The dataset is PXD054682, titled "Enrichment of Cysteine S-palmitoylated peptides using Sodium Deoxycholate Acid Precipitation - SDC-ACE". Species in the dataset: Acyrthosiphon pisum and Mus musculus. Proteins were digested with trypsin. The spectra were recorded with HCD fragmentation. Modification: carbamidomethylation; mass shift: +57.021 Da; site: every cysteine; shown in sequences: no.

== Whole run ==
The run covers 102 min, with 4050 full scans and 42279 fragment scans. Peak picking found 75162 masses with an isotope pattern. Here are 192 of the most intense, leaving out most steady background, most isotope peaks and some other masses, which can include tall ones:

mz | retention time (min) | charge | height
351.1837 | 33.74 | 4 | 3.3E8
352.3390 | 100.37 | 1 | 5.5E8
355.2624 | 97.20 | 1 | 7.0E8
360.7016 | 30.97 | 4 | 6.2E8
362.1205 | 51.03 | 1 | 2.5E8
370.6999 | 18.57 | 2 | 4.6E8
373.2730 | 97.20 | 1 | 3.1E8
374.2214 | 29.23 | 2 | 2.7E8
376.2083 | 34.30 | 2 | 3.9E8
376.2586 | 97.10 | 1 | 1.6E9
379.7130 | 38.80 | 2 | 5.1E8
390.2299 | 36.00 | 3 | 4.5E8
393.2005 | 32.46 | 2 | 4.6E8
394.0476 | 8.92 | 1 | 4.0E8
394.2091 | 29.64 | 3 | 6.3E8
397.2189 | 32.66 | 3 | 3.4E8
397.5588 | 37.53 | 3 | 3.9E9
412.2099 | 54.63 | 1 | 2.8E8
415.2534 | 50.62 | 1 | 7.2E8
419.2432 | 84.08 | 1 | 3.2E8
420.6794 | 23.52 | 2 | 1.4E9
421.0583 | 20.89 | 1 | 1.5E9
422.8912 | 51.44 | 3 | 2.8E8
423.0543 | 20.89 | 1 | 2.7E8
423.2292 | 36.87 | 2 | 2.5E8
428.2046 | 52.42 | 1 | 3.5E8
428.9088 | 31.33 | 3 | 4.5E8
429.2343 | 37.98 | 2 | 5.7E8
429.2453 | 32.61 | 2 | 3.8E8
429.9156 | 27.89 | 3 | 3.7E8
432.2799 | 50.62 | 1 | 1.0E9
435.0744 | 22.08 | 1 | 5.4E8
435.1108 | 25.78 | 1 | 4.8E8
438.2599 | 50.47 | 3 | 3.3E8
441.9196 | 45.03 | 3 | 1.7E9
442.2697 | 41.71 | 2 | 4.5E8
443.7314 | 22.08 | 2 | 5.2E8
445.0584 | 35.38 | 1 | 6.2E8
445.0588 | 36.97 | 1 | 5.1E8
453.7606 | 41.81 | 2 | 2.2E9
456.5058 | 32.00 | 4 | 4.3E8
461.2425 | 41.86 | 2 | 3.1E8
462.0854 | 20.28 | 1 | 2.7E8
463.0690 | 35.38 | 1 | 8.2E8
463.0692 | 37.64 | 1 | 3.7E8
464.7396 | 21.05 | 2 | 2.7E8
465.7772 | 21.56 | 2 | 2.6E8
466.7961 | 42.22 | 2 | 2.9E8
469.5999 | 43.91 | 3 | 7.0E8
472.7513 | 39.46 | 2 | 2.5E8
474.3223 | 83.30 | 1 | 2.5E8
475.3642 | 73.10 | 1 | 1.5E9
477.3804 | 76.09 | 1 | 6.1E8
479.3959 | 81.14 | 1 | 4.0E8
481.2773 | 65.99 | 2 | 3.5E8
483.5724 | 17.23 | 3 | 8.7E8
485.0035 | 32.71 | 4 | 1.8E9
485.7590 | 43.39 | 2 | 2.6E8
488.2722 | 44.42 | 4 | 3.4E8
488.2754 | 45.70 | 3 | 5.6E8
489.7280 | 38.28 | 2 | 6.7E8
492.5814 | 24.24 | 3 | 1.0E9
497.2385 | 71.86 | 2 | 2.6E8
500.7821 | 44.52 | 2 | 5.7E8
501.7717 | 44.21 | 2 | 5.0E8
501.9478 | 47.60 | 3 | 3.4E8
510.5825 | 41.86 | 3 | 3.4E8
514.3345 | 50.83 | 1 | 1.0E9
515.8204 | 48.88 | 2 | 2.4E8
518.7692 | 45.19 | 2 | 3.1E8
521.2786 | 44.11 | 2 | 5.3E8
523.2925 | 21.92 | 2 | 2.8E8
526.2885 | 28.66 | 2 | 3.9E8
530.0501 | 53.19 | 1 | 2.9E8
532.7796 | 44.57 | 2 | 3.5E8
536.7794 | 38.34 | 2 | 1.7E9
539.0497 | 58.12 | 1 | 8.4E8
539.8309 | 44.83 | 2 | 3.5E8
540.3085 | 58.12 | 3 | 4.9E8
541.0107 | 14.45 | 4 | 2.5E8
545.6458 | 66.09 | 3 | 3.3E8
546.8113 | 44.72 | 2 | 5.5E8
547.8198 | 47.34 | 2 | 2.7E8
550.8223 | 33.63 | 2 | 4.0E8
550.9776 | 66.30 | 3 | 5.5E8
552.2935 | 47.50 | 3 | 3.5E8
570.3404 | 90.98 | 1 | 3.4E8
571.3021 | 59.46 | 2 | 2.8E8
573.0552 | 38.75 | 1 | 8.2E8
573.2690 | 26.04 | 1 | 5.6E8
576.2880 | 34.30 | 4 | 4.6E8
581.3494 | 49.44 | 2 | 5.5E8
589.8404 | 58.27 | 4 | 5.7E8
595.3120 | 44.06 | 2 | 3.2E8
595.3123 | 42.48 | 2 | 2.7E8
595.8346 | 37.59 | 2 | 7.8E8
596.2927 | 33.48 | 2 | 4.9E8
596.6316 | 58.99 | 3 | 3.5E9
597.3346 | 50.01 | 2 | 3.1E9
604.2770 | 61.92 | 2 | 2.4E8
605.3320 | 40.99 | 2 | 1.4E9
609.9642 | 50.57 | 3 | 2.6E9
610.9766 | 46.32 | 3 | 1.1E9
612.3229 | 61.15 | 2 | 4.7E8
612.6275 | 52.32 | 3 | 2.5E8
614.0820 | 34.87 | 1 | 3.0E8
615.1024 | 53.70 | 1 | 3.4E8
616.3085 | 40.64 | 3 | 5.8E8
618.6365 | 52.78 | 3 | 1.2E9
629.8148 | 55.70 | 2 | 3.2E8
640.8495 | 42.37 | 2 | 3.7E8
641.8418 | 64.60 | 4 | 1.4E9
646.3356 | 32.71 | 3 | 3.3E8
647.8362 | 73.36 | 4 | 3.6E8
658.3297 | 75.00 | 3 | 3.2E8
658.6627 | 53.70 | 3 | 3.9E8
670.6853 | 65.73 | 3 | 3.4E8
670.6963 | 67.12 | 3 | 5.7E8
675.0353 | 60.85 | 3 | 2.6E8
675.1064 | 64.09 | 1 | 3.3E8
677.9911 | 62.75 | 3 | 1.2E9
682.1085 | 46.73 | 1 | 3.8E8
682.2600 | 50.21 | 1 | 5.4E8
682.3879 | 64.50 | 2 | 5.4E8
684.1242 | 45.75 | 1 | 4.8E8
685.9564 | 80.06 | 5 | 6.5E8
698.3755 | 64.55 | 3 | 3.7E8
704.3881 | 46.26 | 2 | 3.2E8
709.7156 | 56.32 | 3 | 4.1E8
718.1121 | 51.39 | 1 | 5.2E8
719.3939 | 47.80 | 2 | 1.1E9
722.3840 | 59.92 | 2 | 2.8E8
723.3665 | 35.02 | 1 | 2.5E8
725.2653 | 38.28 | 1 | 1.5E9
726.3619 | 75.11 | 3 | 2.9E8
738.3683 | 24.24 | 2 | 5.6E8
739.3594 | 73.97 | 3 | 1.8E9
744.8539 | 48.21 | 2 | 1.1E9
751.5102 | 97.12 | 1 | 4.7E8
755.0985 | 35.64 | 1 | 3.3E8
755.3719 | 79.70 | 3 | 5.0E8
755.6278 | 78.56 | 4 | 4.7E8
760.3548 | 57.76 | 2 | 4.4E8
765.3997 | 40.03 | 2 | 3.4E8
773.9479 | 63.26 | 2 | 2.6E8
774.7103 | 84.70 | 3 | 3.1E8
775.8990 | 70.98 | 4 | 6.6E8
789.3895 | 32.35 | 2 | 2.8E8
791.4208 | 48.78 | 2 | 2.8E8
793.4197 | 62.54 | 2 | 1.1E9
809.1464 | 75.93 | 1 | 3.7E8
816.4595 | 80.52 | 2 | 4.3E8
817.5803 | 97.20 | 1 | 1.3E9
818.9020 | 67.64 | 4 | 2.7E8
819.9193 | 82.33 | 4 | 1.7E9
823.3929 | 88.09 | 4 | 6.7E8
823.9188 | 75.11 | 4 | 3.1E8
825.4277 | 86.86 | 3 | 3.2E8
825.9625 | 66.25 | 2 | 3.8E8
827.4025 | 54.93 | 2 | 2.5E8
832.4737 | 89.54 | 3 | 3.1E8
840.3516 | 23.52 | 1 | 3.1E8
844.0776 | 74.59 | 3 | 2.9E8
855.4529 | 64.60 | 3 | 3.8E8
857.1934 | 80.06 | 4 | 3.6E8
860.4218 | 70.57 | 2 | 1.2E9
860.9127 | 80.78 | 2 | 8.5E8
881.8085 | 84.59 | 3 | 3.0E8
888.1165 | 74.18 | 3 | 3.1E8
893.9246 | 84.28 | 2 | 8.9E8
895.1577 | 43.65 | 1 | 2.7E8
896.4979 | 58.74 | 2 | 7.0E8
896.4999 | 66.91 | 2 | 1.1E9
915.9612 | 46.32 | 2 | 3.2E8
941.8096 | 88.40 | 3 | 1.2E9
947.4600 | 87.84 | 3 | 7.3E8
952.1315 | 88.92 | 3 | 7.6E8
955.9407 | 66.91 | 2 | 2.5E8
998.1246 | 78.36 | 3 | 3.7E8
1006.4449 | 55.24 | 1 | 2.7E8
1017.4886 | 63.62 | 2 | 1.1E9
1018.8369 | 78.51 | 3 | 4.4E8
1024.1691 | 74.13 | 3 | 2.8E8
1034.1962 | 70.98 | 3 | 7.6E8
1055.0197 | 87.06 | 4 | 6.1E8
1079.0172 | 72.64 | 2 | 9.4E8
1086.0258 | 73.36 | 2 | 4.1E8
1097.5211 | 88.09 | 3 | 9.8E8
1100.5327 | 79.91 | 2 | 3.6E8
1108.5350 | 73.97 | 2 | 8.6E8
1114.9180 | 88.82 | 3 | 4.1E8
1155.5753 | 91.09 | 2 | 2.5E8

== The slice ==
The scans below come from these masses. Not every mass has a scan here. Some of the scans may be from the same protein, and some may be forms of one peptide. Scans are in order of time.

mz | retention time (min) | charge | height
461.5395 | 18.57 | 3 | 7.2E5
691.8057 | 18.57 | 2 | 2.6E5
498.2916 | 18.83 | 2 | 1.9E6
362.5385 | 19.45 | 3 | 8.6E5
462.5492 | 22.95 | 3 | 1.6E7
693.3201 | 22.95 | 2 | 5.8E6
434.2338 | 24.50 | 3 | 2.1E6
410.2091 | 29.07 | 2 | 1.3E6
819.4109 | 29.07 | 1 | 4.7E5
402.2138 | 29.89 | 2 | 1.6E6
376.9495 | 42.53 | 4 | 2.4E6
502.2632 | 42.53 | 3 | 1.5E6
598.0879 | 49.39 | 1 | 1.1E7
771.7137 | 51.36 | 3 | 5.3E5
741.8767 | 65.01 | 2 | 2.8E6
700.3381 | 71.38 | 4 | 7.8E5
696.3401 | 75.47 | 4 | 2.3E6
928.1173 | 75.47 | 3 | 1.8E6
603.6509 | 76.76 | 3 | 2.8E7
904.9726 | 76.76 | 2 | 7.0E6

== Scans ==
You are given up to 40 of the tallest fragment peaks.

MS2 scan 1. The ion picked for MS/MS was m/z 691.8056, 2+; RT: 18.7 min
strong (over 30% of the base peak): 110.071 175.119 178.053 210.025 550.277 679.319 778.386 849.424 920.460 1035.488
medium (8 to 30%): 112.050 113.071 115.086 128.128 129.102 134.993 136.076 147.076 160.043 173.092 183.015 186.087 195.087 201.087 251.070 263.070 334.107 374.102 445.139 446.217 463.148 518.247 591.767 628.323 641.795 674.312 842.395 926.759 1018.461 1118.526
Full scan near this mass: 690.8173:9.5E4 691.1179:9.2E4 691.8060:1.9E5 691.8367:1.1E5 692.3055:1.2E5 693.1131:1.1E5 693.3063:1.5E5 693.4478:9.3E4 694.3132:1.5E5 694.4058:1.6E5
Plausible peptides:
#1 AEM[Oxidation]DAAVESCKR - near certain
From: Methylmalonate-semialdehyde/malonate-semialdehyde dehydrogenase [acylating], mitochondrial (Aldh6a1, Q9EQ20)
Ion assignments: [(173.092, "a2"), (175.119, "y1"), (201.087, "b2"), (263.070, "int M[Oxidation]D"), (334.107, "int M[Oxidation]DA"), (445.139, "b4-H2O"), (446.217, "y3-NH3"), (463.148, "b4"), (518.247, "y9^2"), (550.277, "y4"), (591.767, "y10^2"), (679.319, "y5"), (778.386, "y6"), (849.424, "y7"), (920.460, "y8"), (1018.461, "y9-NH3"), (1035.488, "y9"), (1118.526, "y10-CH4SO")]

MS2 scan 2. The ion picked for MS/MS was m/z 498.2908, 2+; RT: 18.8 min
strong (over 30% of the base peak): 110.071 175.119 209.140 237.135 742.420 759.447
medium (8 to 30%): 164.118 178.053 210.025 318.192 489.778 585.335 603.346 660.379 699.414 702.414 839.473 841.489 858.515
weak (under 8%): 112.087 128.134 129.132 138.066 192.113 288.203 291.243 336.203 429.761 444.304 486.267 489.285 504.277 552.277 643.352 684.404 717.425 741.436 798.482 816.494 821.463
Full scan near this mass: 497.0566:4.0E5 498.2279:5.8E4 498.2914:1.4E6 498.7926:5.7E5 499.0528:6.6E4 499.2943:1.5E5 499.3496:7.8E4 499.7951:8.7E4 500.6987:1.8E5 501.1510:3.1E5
Plausible peptides:
#1 HVVSEIRR - near certain
From: Galactokinase (Galk1, Q9R0N0)
Ion assignments: [(110.071, "immonium H"), (112.087, "immonium R-NH3"), (175.119, "y1"), (209.140, "a2"), (237.135, "b2"), (318.192, "b3-H2O"), (336.203, "b3"), (429.761, "y7^2"), (444.304, "y3"), (486.267, "int SEIR"), (489.285, "precursor-H2O^2"), (489.778, "precursor-NH3^2"), (552.277, "b5"), (643.352, "y5-NH3"), (660.379, "y5"), (741.436, "y6-H2O"), (742.420, "y6-NH3"), (759.447, "y6"), (821.463, "b7"), (841.489, "y7-NH3"), (858.515, "y7")]

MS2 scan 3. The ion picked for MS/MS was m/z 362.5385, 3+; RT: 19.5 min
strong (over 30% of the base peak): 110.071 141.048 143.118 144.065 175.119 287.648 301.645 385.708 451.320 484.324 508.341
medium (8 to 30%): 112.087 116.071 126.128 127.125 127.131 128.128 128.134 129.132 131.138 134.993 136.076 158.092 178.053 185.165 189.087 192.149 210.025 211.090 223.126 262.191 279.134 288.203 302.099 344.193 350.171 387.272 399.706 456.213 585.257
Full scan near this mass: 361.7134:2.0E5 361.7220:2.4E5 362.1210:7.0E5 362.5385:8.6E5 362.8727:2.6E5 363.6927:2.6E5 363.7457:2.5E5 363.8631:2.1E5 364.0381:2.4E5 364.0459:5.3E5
Plausible peptides:
#1 RRCEPVLR - near certain
From: Frizzled-4 (Fzd4, Q61088)
Ion assignments: [(112.087, "immonium R-NH3"), (158.092, "y1-NH3"), (175.119, "y1"), (288.203, "y2"), (301.645, "b4^2"), (350.171, "b5^2"), (387.272, "y3"), (399.706, "b6^2"), (456.213, "b3-NH3"), (484.324, "y4"), (585.257, "b4-NH3")]

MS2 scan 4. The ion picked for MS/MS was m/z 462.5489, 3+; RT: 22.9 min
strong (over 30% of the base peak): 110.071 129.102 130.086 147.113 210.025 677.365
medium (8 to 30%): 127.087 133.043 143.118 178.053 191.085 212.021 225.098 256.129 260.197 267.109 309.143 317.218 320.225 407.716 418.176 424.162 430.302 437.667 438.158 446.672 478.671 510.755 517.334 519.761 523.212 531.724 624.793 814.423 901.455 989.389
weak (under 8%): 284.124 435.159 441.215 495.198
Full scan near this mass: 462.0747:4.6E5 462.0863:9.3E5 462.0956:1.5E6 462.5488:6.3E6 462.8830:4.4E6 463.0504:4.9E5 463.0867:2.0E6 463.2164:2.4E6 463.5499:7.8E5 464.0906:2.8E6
Plausible peptides:
#1 M[Oxidation]AEHSHCSLGIK - near certain
From: Acyl-coenzyme A synthetase ACSM2, mitochondrial (Acsm2, Q8K0L3)
Ion assignments: [(110.071, "immonium H"), (129.102, "y1-H2O"), (130.086, "y1-NH3"), (133.043, "immonium C(cam)"), (147.113, "y1"), (191.085, "a2"), (225.098, "int HS"), (260.197, "y2"), (267.109, "int EH"), (284.124, "b3-CH4SO"), (317.218, "y3"), (407.716, "y7^2"), (418.176, "int CSLG"), (430.302, "y4"), (435.159, "b7^2"), (441.215, "precursor-CH4SO^3"), (478.671, "b8^2"), (510.755, "y9-H2O^2"), (517.334, "y5"), (519.761, "y9^2"), (677.365, "y6"), (814.423, "y7"), (901.455, "y8")]

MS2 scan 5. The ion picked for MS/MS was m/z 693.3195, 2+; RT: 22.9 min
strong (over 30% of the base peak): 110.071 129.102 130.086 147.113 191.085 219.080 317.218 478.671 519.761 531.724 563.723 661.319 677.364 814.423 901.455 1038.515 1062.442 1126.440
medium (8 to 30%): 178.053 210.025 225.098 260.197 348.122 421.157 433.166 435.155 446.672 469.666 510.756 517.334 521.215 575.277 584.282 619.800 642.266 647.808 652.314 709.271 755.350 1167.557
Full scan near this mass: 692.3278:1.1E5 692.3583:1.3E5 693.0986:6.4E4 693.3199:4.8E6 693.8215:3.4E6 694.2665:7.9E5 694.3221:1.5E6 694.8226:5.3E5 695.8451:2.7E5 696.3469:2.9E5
Same neutral mass as scan 4, at another charge and at about the same time. Shared peaks include scan 4's y1, y2, y3, y5, y6, y7, y8 and y9^2.
Plausible peptides:
#1 M[Oxidation]AEHSHCSLGIK - near certain
From: Acyl-coenzyme A synthetase ACSM2, mitochondrial (Acsm2, Q8K0L3)
Ion assignments: [(110.071, "immonium H"), (129.102, "y1-H2O"), (130.086, "y1-NH3"), (147.113, "y1"), (191.085, "a2"), (219.080, "b2"), (225.098, "int HS"), (260.197, "y2"), (317.218, "y3"), (348.122, "b3"), (435.155, "b7^2"), (469.666, "b8-H2O^2"), (478.671, "b8^2"), (510.756, "y9-H2O^2"), (517.334, "y5"), (519.761, "y9^2"), (563.723, "b10^2"), (575.277, "y10-H2O^2"), (584.282, "y10^2"), (619.800, "y11^2"), (661.319, "precursor-CH4SO^2"), (677.364, "y6"), (709.271, "b6"), (814.423, "y7"), (901.455, "y8"), (1038.515, "y9"), (1062.442, "b10-CH4SO"), (1126.440, "b10"), (1167.557, "y10")]

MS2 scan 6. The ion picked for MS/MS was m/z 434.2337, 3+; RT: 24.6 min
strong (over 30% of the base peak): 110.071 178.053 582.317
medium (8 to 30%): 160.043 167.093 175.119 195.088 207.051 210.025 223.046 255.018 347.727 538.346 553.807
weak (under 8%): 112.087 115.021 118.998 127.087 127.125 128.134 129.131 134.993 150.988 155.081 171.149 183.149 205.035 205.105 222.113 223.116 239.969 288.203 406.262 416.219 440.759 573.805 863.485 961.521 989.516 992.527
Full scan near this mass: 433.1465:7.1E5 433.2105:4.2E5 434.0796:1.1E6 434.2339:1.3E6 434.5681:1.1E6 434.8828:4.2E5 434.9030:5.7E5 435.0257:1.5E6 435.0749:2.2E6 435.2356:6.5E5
Plausible peptides:
#1 HGPEADRHLLR - near certain
From: CCR4-NOT transcription complex subunit 1 (Cnot1, Q6ZQ08)
Ion assignments: [(110.071, "immonium H"), (112.087, "immonium R-NH3"), (127.087, "int GP-CO"), (155.081, "int GP"), (167.093, "a2"), (175.119, "y1"), (195.088, "b2"), (288.203, "y2"), (347.727, "y5^2"), (440.759, "y7^2"), (538.346, "y4"), (553.807, "y9^2"), (573.805, "y10-NH3^2"), (582.317, "y10^2"), (863.485, "y7-NH3"), (992.527, "y8-NH3")]

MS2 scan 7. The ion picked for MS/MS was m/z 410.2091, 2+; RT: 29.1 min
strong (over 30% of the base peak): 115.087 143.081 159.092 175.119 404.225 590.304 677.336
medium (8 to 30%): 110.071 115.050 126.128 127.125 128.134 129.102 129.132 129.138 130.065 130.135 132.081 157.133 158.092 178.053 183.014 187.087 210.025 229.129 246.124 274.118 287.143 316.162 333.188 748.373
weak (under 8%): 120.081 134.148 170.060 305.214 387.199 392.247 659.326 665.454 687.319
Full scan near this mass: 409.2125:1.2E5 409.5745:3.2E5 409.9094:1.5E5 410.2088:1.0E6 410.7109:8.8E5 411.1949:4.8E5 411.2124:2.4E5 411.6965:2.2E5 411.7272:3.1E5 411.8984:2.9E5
Plausible peptides:
#1 AASWASAR - near certain
From: Inactive phospholipid phosphatase 7 (Plpp7, Q91WB2)
Ion assignments: [(115.087, "a2"), (143.081, "b2"), (158.092, "y1-NH3"), (159.092, "immonium W"), (175.119, "y1"), (229.129, "y2-NH3"), (246.124, "int SW-CO"), (274.118, "int SW"), (287.143, "y5-NH3^2"), (316.162, "y3-NH3"), (333.188, "y3"), (387.199, "y4-NH3"), (404.225, "y4"), (590.304, "y5"), (659.326, "y6-H2O"), (677.336, "y6"), (748.373, "y7")]

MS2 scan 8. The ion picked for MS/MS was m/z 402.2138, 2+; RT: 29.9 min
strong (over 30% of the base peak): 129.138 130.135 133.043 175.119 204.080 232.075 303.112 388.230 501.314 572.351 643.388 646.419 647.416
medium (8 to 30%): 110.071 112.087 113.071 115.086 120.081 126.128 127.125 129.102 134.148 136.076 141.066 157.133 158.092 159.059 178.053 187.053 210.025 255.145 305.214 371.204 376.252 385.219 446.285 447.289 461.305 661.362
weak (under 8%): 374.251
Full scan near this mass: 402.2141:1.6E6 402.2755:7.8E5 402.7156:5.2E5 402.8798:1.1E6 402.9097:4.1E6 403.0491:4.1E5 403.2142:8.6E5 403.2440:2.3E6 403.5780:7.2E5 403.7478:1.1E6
Plausible peptides:
#1 CAALGGVR - near certain
From: 182 kDa tankyrase-1-binding protein (Tnks1bp1, P58871)
Ion assignments: [(112.087, "immonium R-NH3"), (133.043, "a1"), (158.092, "y1-NH3"), (175.119, "y1"), (204.080, "a2"), (232.075, "b2"), (303.112, "b3"), (371.204, "y4-NH3"), (388.230, "y4"), (501.314, "y5"), (572.351, "y6"), (643.388, "y7")]

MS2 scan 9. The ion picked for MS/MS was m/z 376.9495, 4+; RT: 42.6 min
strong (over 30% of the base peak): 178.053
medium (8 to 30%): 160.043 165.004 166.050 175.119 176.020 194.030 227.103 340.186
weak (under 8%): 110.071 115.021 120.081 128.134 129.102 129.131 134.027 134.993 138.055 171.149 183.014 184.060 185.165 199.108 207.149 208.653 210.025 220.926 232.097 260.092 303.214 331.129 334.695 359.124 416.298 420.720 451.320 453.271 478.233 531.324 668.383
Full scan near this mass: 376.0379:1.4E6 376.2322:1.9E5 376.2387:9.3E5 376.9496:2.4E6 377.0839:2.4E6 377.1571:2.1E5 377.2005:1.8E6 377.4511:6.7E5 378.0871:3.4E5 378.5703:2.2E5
Plausible peptides:
#1 PEILPDGDHDLKR - near certain
From: Fructose-bisphosphate aldolase A (Aldoa, P05064) (or a close relative)
Ion assignments: [(110.071, "immonium H"), (175.119, "y1"), (199.108, "a2"), (208.653, "y3^2"), (227.103, "b2"), (303.214, "y2"), (334.695, "y5^2"), (340.186, "b3"), (416.298, "y3"), (420.720, "y7^2"), (453.271, "b4"), (478.233, "y8^2"), (531.324, "y4"), (668.383, "y5")]

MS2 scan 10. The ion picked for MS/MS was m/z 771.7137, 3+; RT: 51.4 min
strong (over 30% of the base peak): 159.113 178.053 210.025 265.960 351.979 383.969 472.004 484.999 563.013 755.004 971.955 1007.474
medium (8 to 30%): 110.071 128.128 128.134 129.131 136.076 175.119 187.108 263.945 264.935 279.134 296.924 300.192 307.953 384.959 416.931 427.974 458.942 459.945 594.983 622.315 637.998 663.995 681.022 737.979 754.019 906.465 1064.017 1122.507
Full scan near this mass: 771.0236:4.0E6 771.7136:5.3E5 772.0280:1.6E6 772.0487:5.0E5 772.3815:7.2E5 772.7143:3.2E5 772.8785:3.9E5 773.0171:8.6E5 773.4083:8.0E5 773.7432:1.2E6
Plausible peptides:
#1 SVLAGGSCRAPSTYGGGLSVSSSR - very likely
From: Keratin, type I cytoskeletal 14 (KRT14, P02533, Homo sapiens) (or a close relative), a common contaminant
Ion assignments: [(136.076, "immonium Y"), (159.113, "a2"), (175.119, "y1"), (187.108, "b2"), (300.192, "b3"), (622.315, "y6"), (906.465, "y10"), (971.955, "y20^2"), (1007.474, "y21^2"), (1064.017, "y22^2")]

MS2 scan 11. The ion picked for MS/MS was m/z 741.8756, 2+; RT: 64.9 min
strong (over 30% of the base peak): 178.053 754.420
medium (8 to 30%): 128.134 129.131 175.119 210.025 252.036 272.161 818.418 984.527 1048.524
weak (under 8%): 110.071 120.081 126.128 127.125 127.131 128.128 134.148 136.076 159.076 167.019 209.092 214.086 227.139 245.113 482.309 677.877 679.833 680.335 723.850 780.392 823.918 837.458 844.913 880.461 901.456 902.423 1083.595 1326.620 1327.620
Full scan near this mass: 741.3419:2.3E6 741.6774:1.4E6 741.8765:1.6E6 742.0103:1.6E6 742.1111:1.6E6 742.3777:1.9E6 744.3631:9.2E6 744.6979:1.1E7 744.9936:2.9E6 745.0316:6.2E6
Plausible peptides:
#1 TGLVFM[Oxidation]PGTIQM[Oxidation]R - very likely
From: Acyl-coenzyme A synthetase ACSM2, mitochondrial (Acsm2, Q8K0L3)
Ion assignments: [(120.081, "immonium F"), (159.076, "b2"), (175.119, "y1"), (272.161, "b3"), (754.420, "y7-CH4SO"), (818.418, "y7"), (901.456, "y8-CH4SO"), (1048.524, "y9-CH4SO")]

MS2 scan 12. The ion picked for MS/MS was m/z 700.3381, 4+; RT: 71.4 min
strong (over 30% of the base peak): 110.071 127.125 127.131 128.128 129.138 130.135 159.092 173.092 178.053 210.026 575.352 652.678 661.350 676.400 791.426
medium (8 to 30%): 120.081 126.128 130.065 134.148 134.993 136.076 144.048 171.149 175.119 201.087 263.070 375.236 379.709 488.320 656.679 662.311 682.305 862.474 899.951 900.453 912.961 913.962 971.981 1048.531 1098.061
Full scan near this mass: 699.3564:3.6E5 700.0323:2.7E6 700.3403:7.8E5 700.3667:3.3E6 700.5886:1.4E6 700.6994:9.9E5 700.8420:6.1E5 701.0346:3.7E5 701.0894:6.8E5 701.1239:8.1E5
Plausible peptides:
#1 AEM[Oxidation]DAAVESCKRAFPAWADTSILSR - very likely
From: Methylmalonate-semialdehyde/malonate-semialdehyde dehydrogenase [acylating], mitochondrial (Aldh6a1, Q9EQ20)
Ion assignments: [(120.081, "immonium F"), (159.092, "immonium W"), (173.092, "a2"), (175.119, "y1"), (201.087, "b2"), (375.236, "y3"), (488.320, "y4"), (575.352, "y5"), (676.400, "y6"), (791.426, "y7")]

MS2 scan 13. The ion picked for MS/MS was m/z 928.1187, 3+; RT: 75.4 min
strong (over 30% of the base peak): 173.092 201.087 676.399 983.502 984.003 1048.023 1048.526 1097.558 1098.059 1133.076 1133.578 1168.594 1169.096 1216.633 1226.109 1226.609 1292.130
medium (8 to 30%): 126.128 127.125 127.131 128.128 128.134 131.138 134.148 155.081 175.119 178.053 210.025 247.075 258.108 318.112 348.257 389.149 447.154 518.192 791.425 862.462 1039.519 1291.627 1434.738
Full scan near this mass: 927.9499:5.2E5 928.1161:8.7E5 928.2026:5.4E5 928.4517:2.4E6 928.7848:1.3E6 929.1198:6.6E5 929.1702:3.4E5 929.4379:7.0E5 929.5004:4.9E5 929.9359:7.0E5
Compared with scan 12, the neutral mass is about 15.99 Da lighter. Shared peaks include scan 12's b2, y1, y6 and y7.
Plausible peptides:
#1 AEMDAAVESCKRAFPAWADTSILSR - near certain
From: Methylmalonate-semialdehyde/malonate-semialdehyde dehydrogenase [acylating], mitochondrial (Aldh6a1, Q9EQ20)
Ion assignments: [(173.092, "a2"), (175.119, "y1"), (201.087, "b2"), (247.075, "int MD"), (258.108, "int DAA"), (318.112, "int MDA"), (389.149, "int MDAA"), (447.154, "b4"), (518.192, "b5"), (676.399, "y6"), (791.425, "y7"), (862.462, "y8"), (983.502, "y17^2"), (984.003, "y17^2 M+1"), (1039.519, "y18-NH3^2"), (1048.023, "y18^2"), (1048.526, "y18^2 M+1"), (1097.558, "y19^2"), (1098.059, "y19^2 M+1"), (1133.076, "y20^2"), (1133.578, "y20^2 M+1"), (1168.594, "y21^2"), (1169.096, "y21^2 M+1"), (1216.633, "y11"), (1226.109, "y22^2"), (1226.609, "y22^2 M+1"), (1291.627, "y23^2"), (1292.130, "y23^2 M+1"), (1434.738, "y13")]

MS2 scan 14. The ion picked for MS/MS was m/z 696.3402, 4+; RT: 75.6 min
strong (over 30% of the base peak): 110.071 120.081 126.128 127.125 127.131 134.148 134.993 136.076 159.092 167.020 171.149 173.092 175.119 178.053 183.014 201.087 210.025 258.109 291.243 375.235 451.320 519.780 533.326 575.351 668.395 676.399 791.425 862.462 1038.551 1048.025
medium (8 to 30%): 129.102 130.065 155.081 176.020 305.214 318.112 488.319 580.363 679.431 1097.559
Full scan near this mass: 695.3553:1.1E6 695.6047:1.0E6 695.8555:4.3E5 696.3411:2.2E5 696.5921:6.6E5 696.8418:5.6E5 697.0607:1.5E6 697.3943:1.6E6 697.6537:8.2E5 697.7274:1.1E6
The same neutral mass as scan 13, in a different charge state and at about the same time. Recurring here: that scan's b2, y1, y6, y7, y8, y18^2 and y19^2.
Plausible peptides:
#1 AEMDAAVESCKRAFPAWADTSILSR - very likely
From: Methylmalonate-semialdehyde/malonate-semialdehyde dehydrogenase [acylating], mitochondrial (Aldh6a1, Q9EQ20)
Ion assignments: [(120.081, "immonium F"), (159.092, "immonium W"), (173.092, "a2"), (175.119, "y1"), (201.087, "b2"), (258.109, "int DAA"), (318.112, "int MDA"), (375.235, "y3"), (488.319, "y4"), (575.351, "y5"), (676.399, "y6"), (791.425, "y7"), (862.462, "y8"), (1048.025, "y18^2"), (1097.559, "y19^2")]

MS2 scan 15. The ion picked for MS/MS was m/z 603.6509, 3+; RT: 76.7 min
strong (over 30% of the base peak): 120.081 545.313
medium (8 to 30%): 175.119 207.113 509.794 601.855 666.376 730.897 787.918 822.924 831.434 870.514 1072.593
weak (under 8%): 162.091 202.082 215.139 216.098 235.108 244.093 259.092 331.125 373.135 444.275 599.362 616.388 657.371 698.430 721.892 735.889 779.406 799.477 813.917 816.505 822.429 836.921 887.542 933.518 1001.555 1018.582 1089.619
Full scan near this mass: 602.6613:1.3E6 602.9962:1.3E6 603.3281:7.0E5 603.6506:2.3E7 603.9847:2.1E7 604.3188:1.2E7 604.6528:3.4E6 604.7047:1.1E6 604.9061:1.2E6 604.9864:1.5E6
Plausible peptides:
#1 FSNEEIAMATVTALRR - near certain
From: Fructose-bisphosphate aldolase A (Aldoa, P05064)
Ion assignments: [(120.081, "immonium F"), (175.119, "y1"), (202.082, "int SN"), (207.113, "a2"), (216.098, "int NE-CO"), (235.108, "b2"), (244.093, "int NE"), (259.092, "int EE"), (331.125, "int SNE"), (373.135, "int NEE"), (444.275, "y8^2"), (509.794, "y9^2"), (545.313, "y10^2"), (599.362, "y5-NH3"), (601.855, "y11^2"), (616.388, "y5"), (657.371, "y12-H2O^2"), (666.376, "y12^2"), (698.430, "y6-NH3"), (721.892, "y13-H2O^2"), (730.897, "y13^2"), (779.406, "y14-NH3^2"), (787.918, "y14^2"), (799.477, "y7-NH3"), (816.505, "y7"), (822.429, "y15-H2O^2"), (822.924, "y15-NH3^2"), (831.434, "y15^2"), (870.514, "y8-NH3"), (887.542, "y8"), (1001.555, "y9-NH3"), (1018.582, "y9"), (1072.593, "y10-NH3"), (1089.619, "y10")]

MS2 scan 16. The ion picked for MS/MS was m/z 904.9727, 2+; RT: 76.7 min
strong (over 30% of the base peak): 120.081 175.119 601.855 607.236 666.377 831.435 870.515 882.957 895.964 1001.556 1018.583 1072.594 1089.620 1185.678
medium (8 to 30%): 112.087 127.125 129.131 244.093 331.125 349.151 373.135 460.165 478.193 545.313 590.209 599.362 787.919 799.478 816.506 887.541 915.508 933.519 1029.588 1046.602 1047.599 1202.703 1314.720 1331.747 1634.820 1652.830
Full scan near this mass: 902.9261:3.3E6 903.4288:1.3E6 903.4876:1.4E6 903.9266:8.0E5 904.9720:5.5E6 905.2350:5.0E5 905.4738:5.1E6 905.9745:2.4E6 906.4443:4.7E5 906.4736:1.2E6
The same neutral mass as scan 15, at another charge and at about the same time. Shared peaks include that scan's y8, y9, y10, y10^2, y11^2, y12^2, y14^2 and y15^2.
Plausible peptides:
#1 FSNEEIAMATVTALRR - near certain
From: Fructose-bisphosphate aldolase A (Aldoa, P05064)
Ion assignments: [(112.087, "immonium R-NH3"), (120.081, "immonium F"), (175.119, "y1"), (244.093, "int NE"), (331.125, "int SNE"), (349.151, "b3"), (373.135, "int NEE"), (460.165, "int SNEE"), (478.193, "b4"), (545.313, "y10^2"), (590.209, "b5-NH3"), (599.362, "y5-NH3"), (601.855, "y11^2"), (607.236, "b5"), (666.377, "y12^2"), (787.919, "y14^2"), (799.478, "y7-NH3"), (816.506, "y7"), (831.435, "y15^2"), (870.515, "y8-NH3"), (887.541, "y8"), (895.964, "precursor-H2O^2"), (1001.556, "y9-NH3"), (1018.583, "y9"), (1072.594, "y10-NH3"), (1089.620, "y10"), (1185.678, "y11-NH3"), (1202.703, "y11"), (1314.720, "y12-NH3"), (1331.747, "y12"), (1634.820, "b15")]

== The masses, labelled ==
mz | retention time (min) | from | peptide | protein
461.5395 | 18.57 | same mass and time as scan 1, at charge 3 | AEM[Oxidation]DAAVESCKR | Aldh6a1
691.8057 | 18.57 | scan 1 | AEM[Oxidation]DAAVESCKR | Aldh6a1
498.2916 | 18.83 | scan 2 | HVVSEIRR | Galk1
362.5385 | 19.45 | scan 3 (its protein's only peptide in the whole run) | RRCEPVLR | Fzd4 (rests on one peptide)
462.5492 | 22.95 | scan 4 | M[Oxidation]AEHSHCSLGIK | Acsm2
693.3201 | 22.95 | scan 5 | M[Oxidation]AEHSHCSLGIK | Acsm2
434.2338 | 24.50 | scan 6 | HGPEADRHLLR | Cnot1
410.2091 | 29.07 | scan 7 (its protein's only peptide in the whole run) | AASWASAR | Plpp7 (rests on one peptide)
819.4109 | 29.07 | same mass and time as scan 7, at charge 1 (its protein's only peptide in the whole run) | AASWASAR | Plpp7 (rests on one peptide)
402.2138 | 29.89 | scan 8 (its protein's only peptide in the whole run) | CAALGGVR | Tnks1bp1 (rests on one peptide)
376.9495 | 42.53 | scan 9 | PEILPDGDHDLKR | Aldoa (or a close relative)
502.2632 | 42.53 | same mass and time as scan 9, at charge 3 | PEILPDGDHDLKR | Aldoa (or a close relative)
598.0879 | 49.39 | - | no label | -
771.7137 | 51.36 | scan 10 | SVLAGGSCRAPSTYGGGLSVSSSR | KRT14 of Homo sapiens (or a close relative), a contaminant
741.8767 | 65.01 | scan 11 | TGLVFM[Oxidation]PGTIQM[Oxidation]R | Acsm2
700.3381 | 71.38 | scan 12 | AEM[Oxidation]DAAVESCKRAFPAWADTSILSR | Aldh6a1
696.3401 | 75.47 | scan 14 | AEMDAAVESCKRAFPAWADTSILSR | Aldh6a1
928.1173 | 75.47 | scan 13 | AEMDAAVESCKRAFPAWADTSILSR | Aldh6a1
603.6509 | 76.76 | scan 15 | FSNEEIAMATVTALRR | Aldoa
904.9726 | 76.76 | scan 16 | FSNEEIAMATVTALRR | Aldoa

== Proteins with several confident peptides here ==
- Scans 1, 12, 13 and 14: 2 peptides of Methylmalonate-semialdehyde/malonate-semialdehyde dehydrogenase [acylating], mitochondrial (Aldh6a1, Q9EQ20). These scans cover residues 77-101 of its 535 residues.
- Scans 4, 5 and 11: 2 peptides of Acyl-coenzyme A synthetase ACSM2, mitochondrial (Acsm2, Q8K0L3). These scans cover residues 129-141 and 230-241 of its 575 residues.
- Scans 9, 15 and 16: 2 peptides of Fructose-bisphosphate aldolase A (Aldoa, P05064). These scans cover residues 189-201 and 244-259 of its 364 residues. 1 of the peptides could also come from a close relative.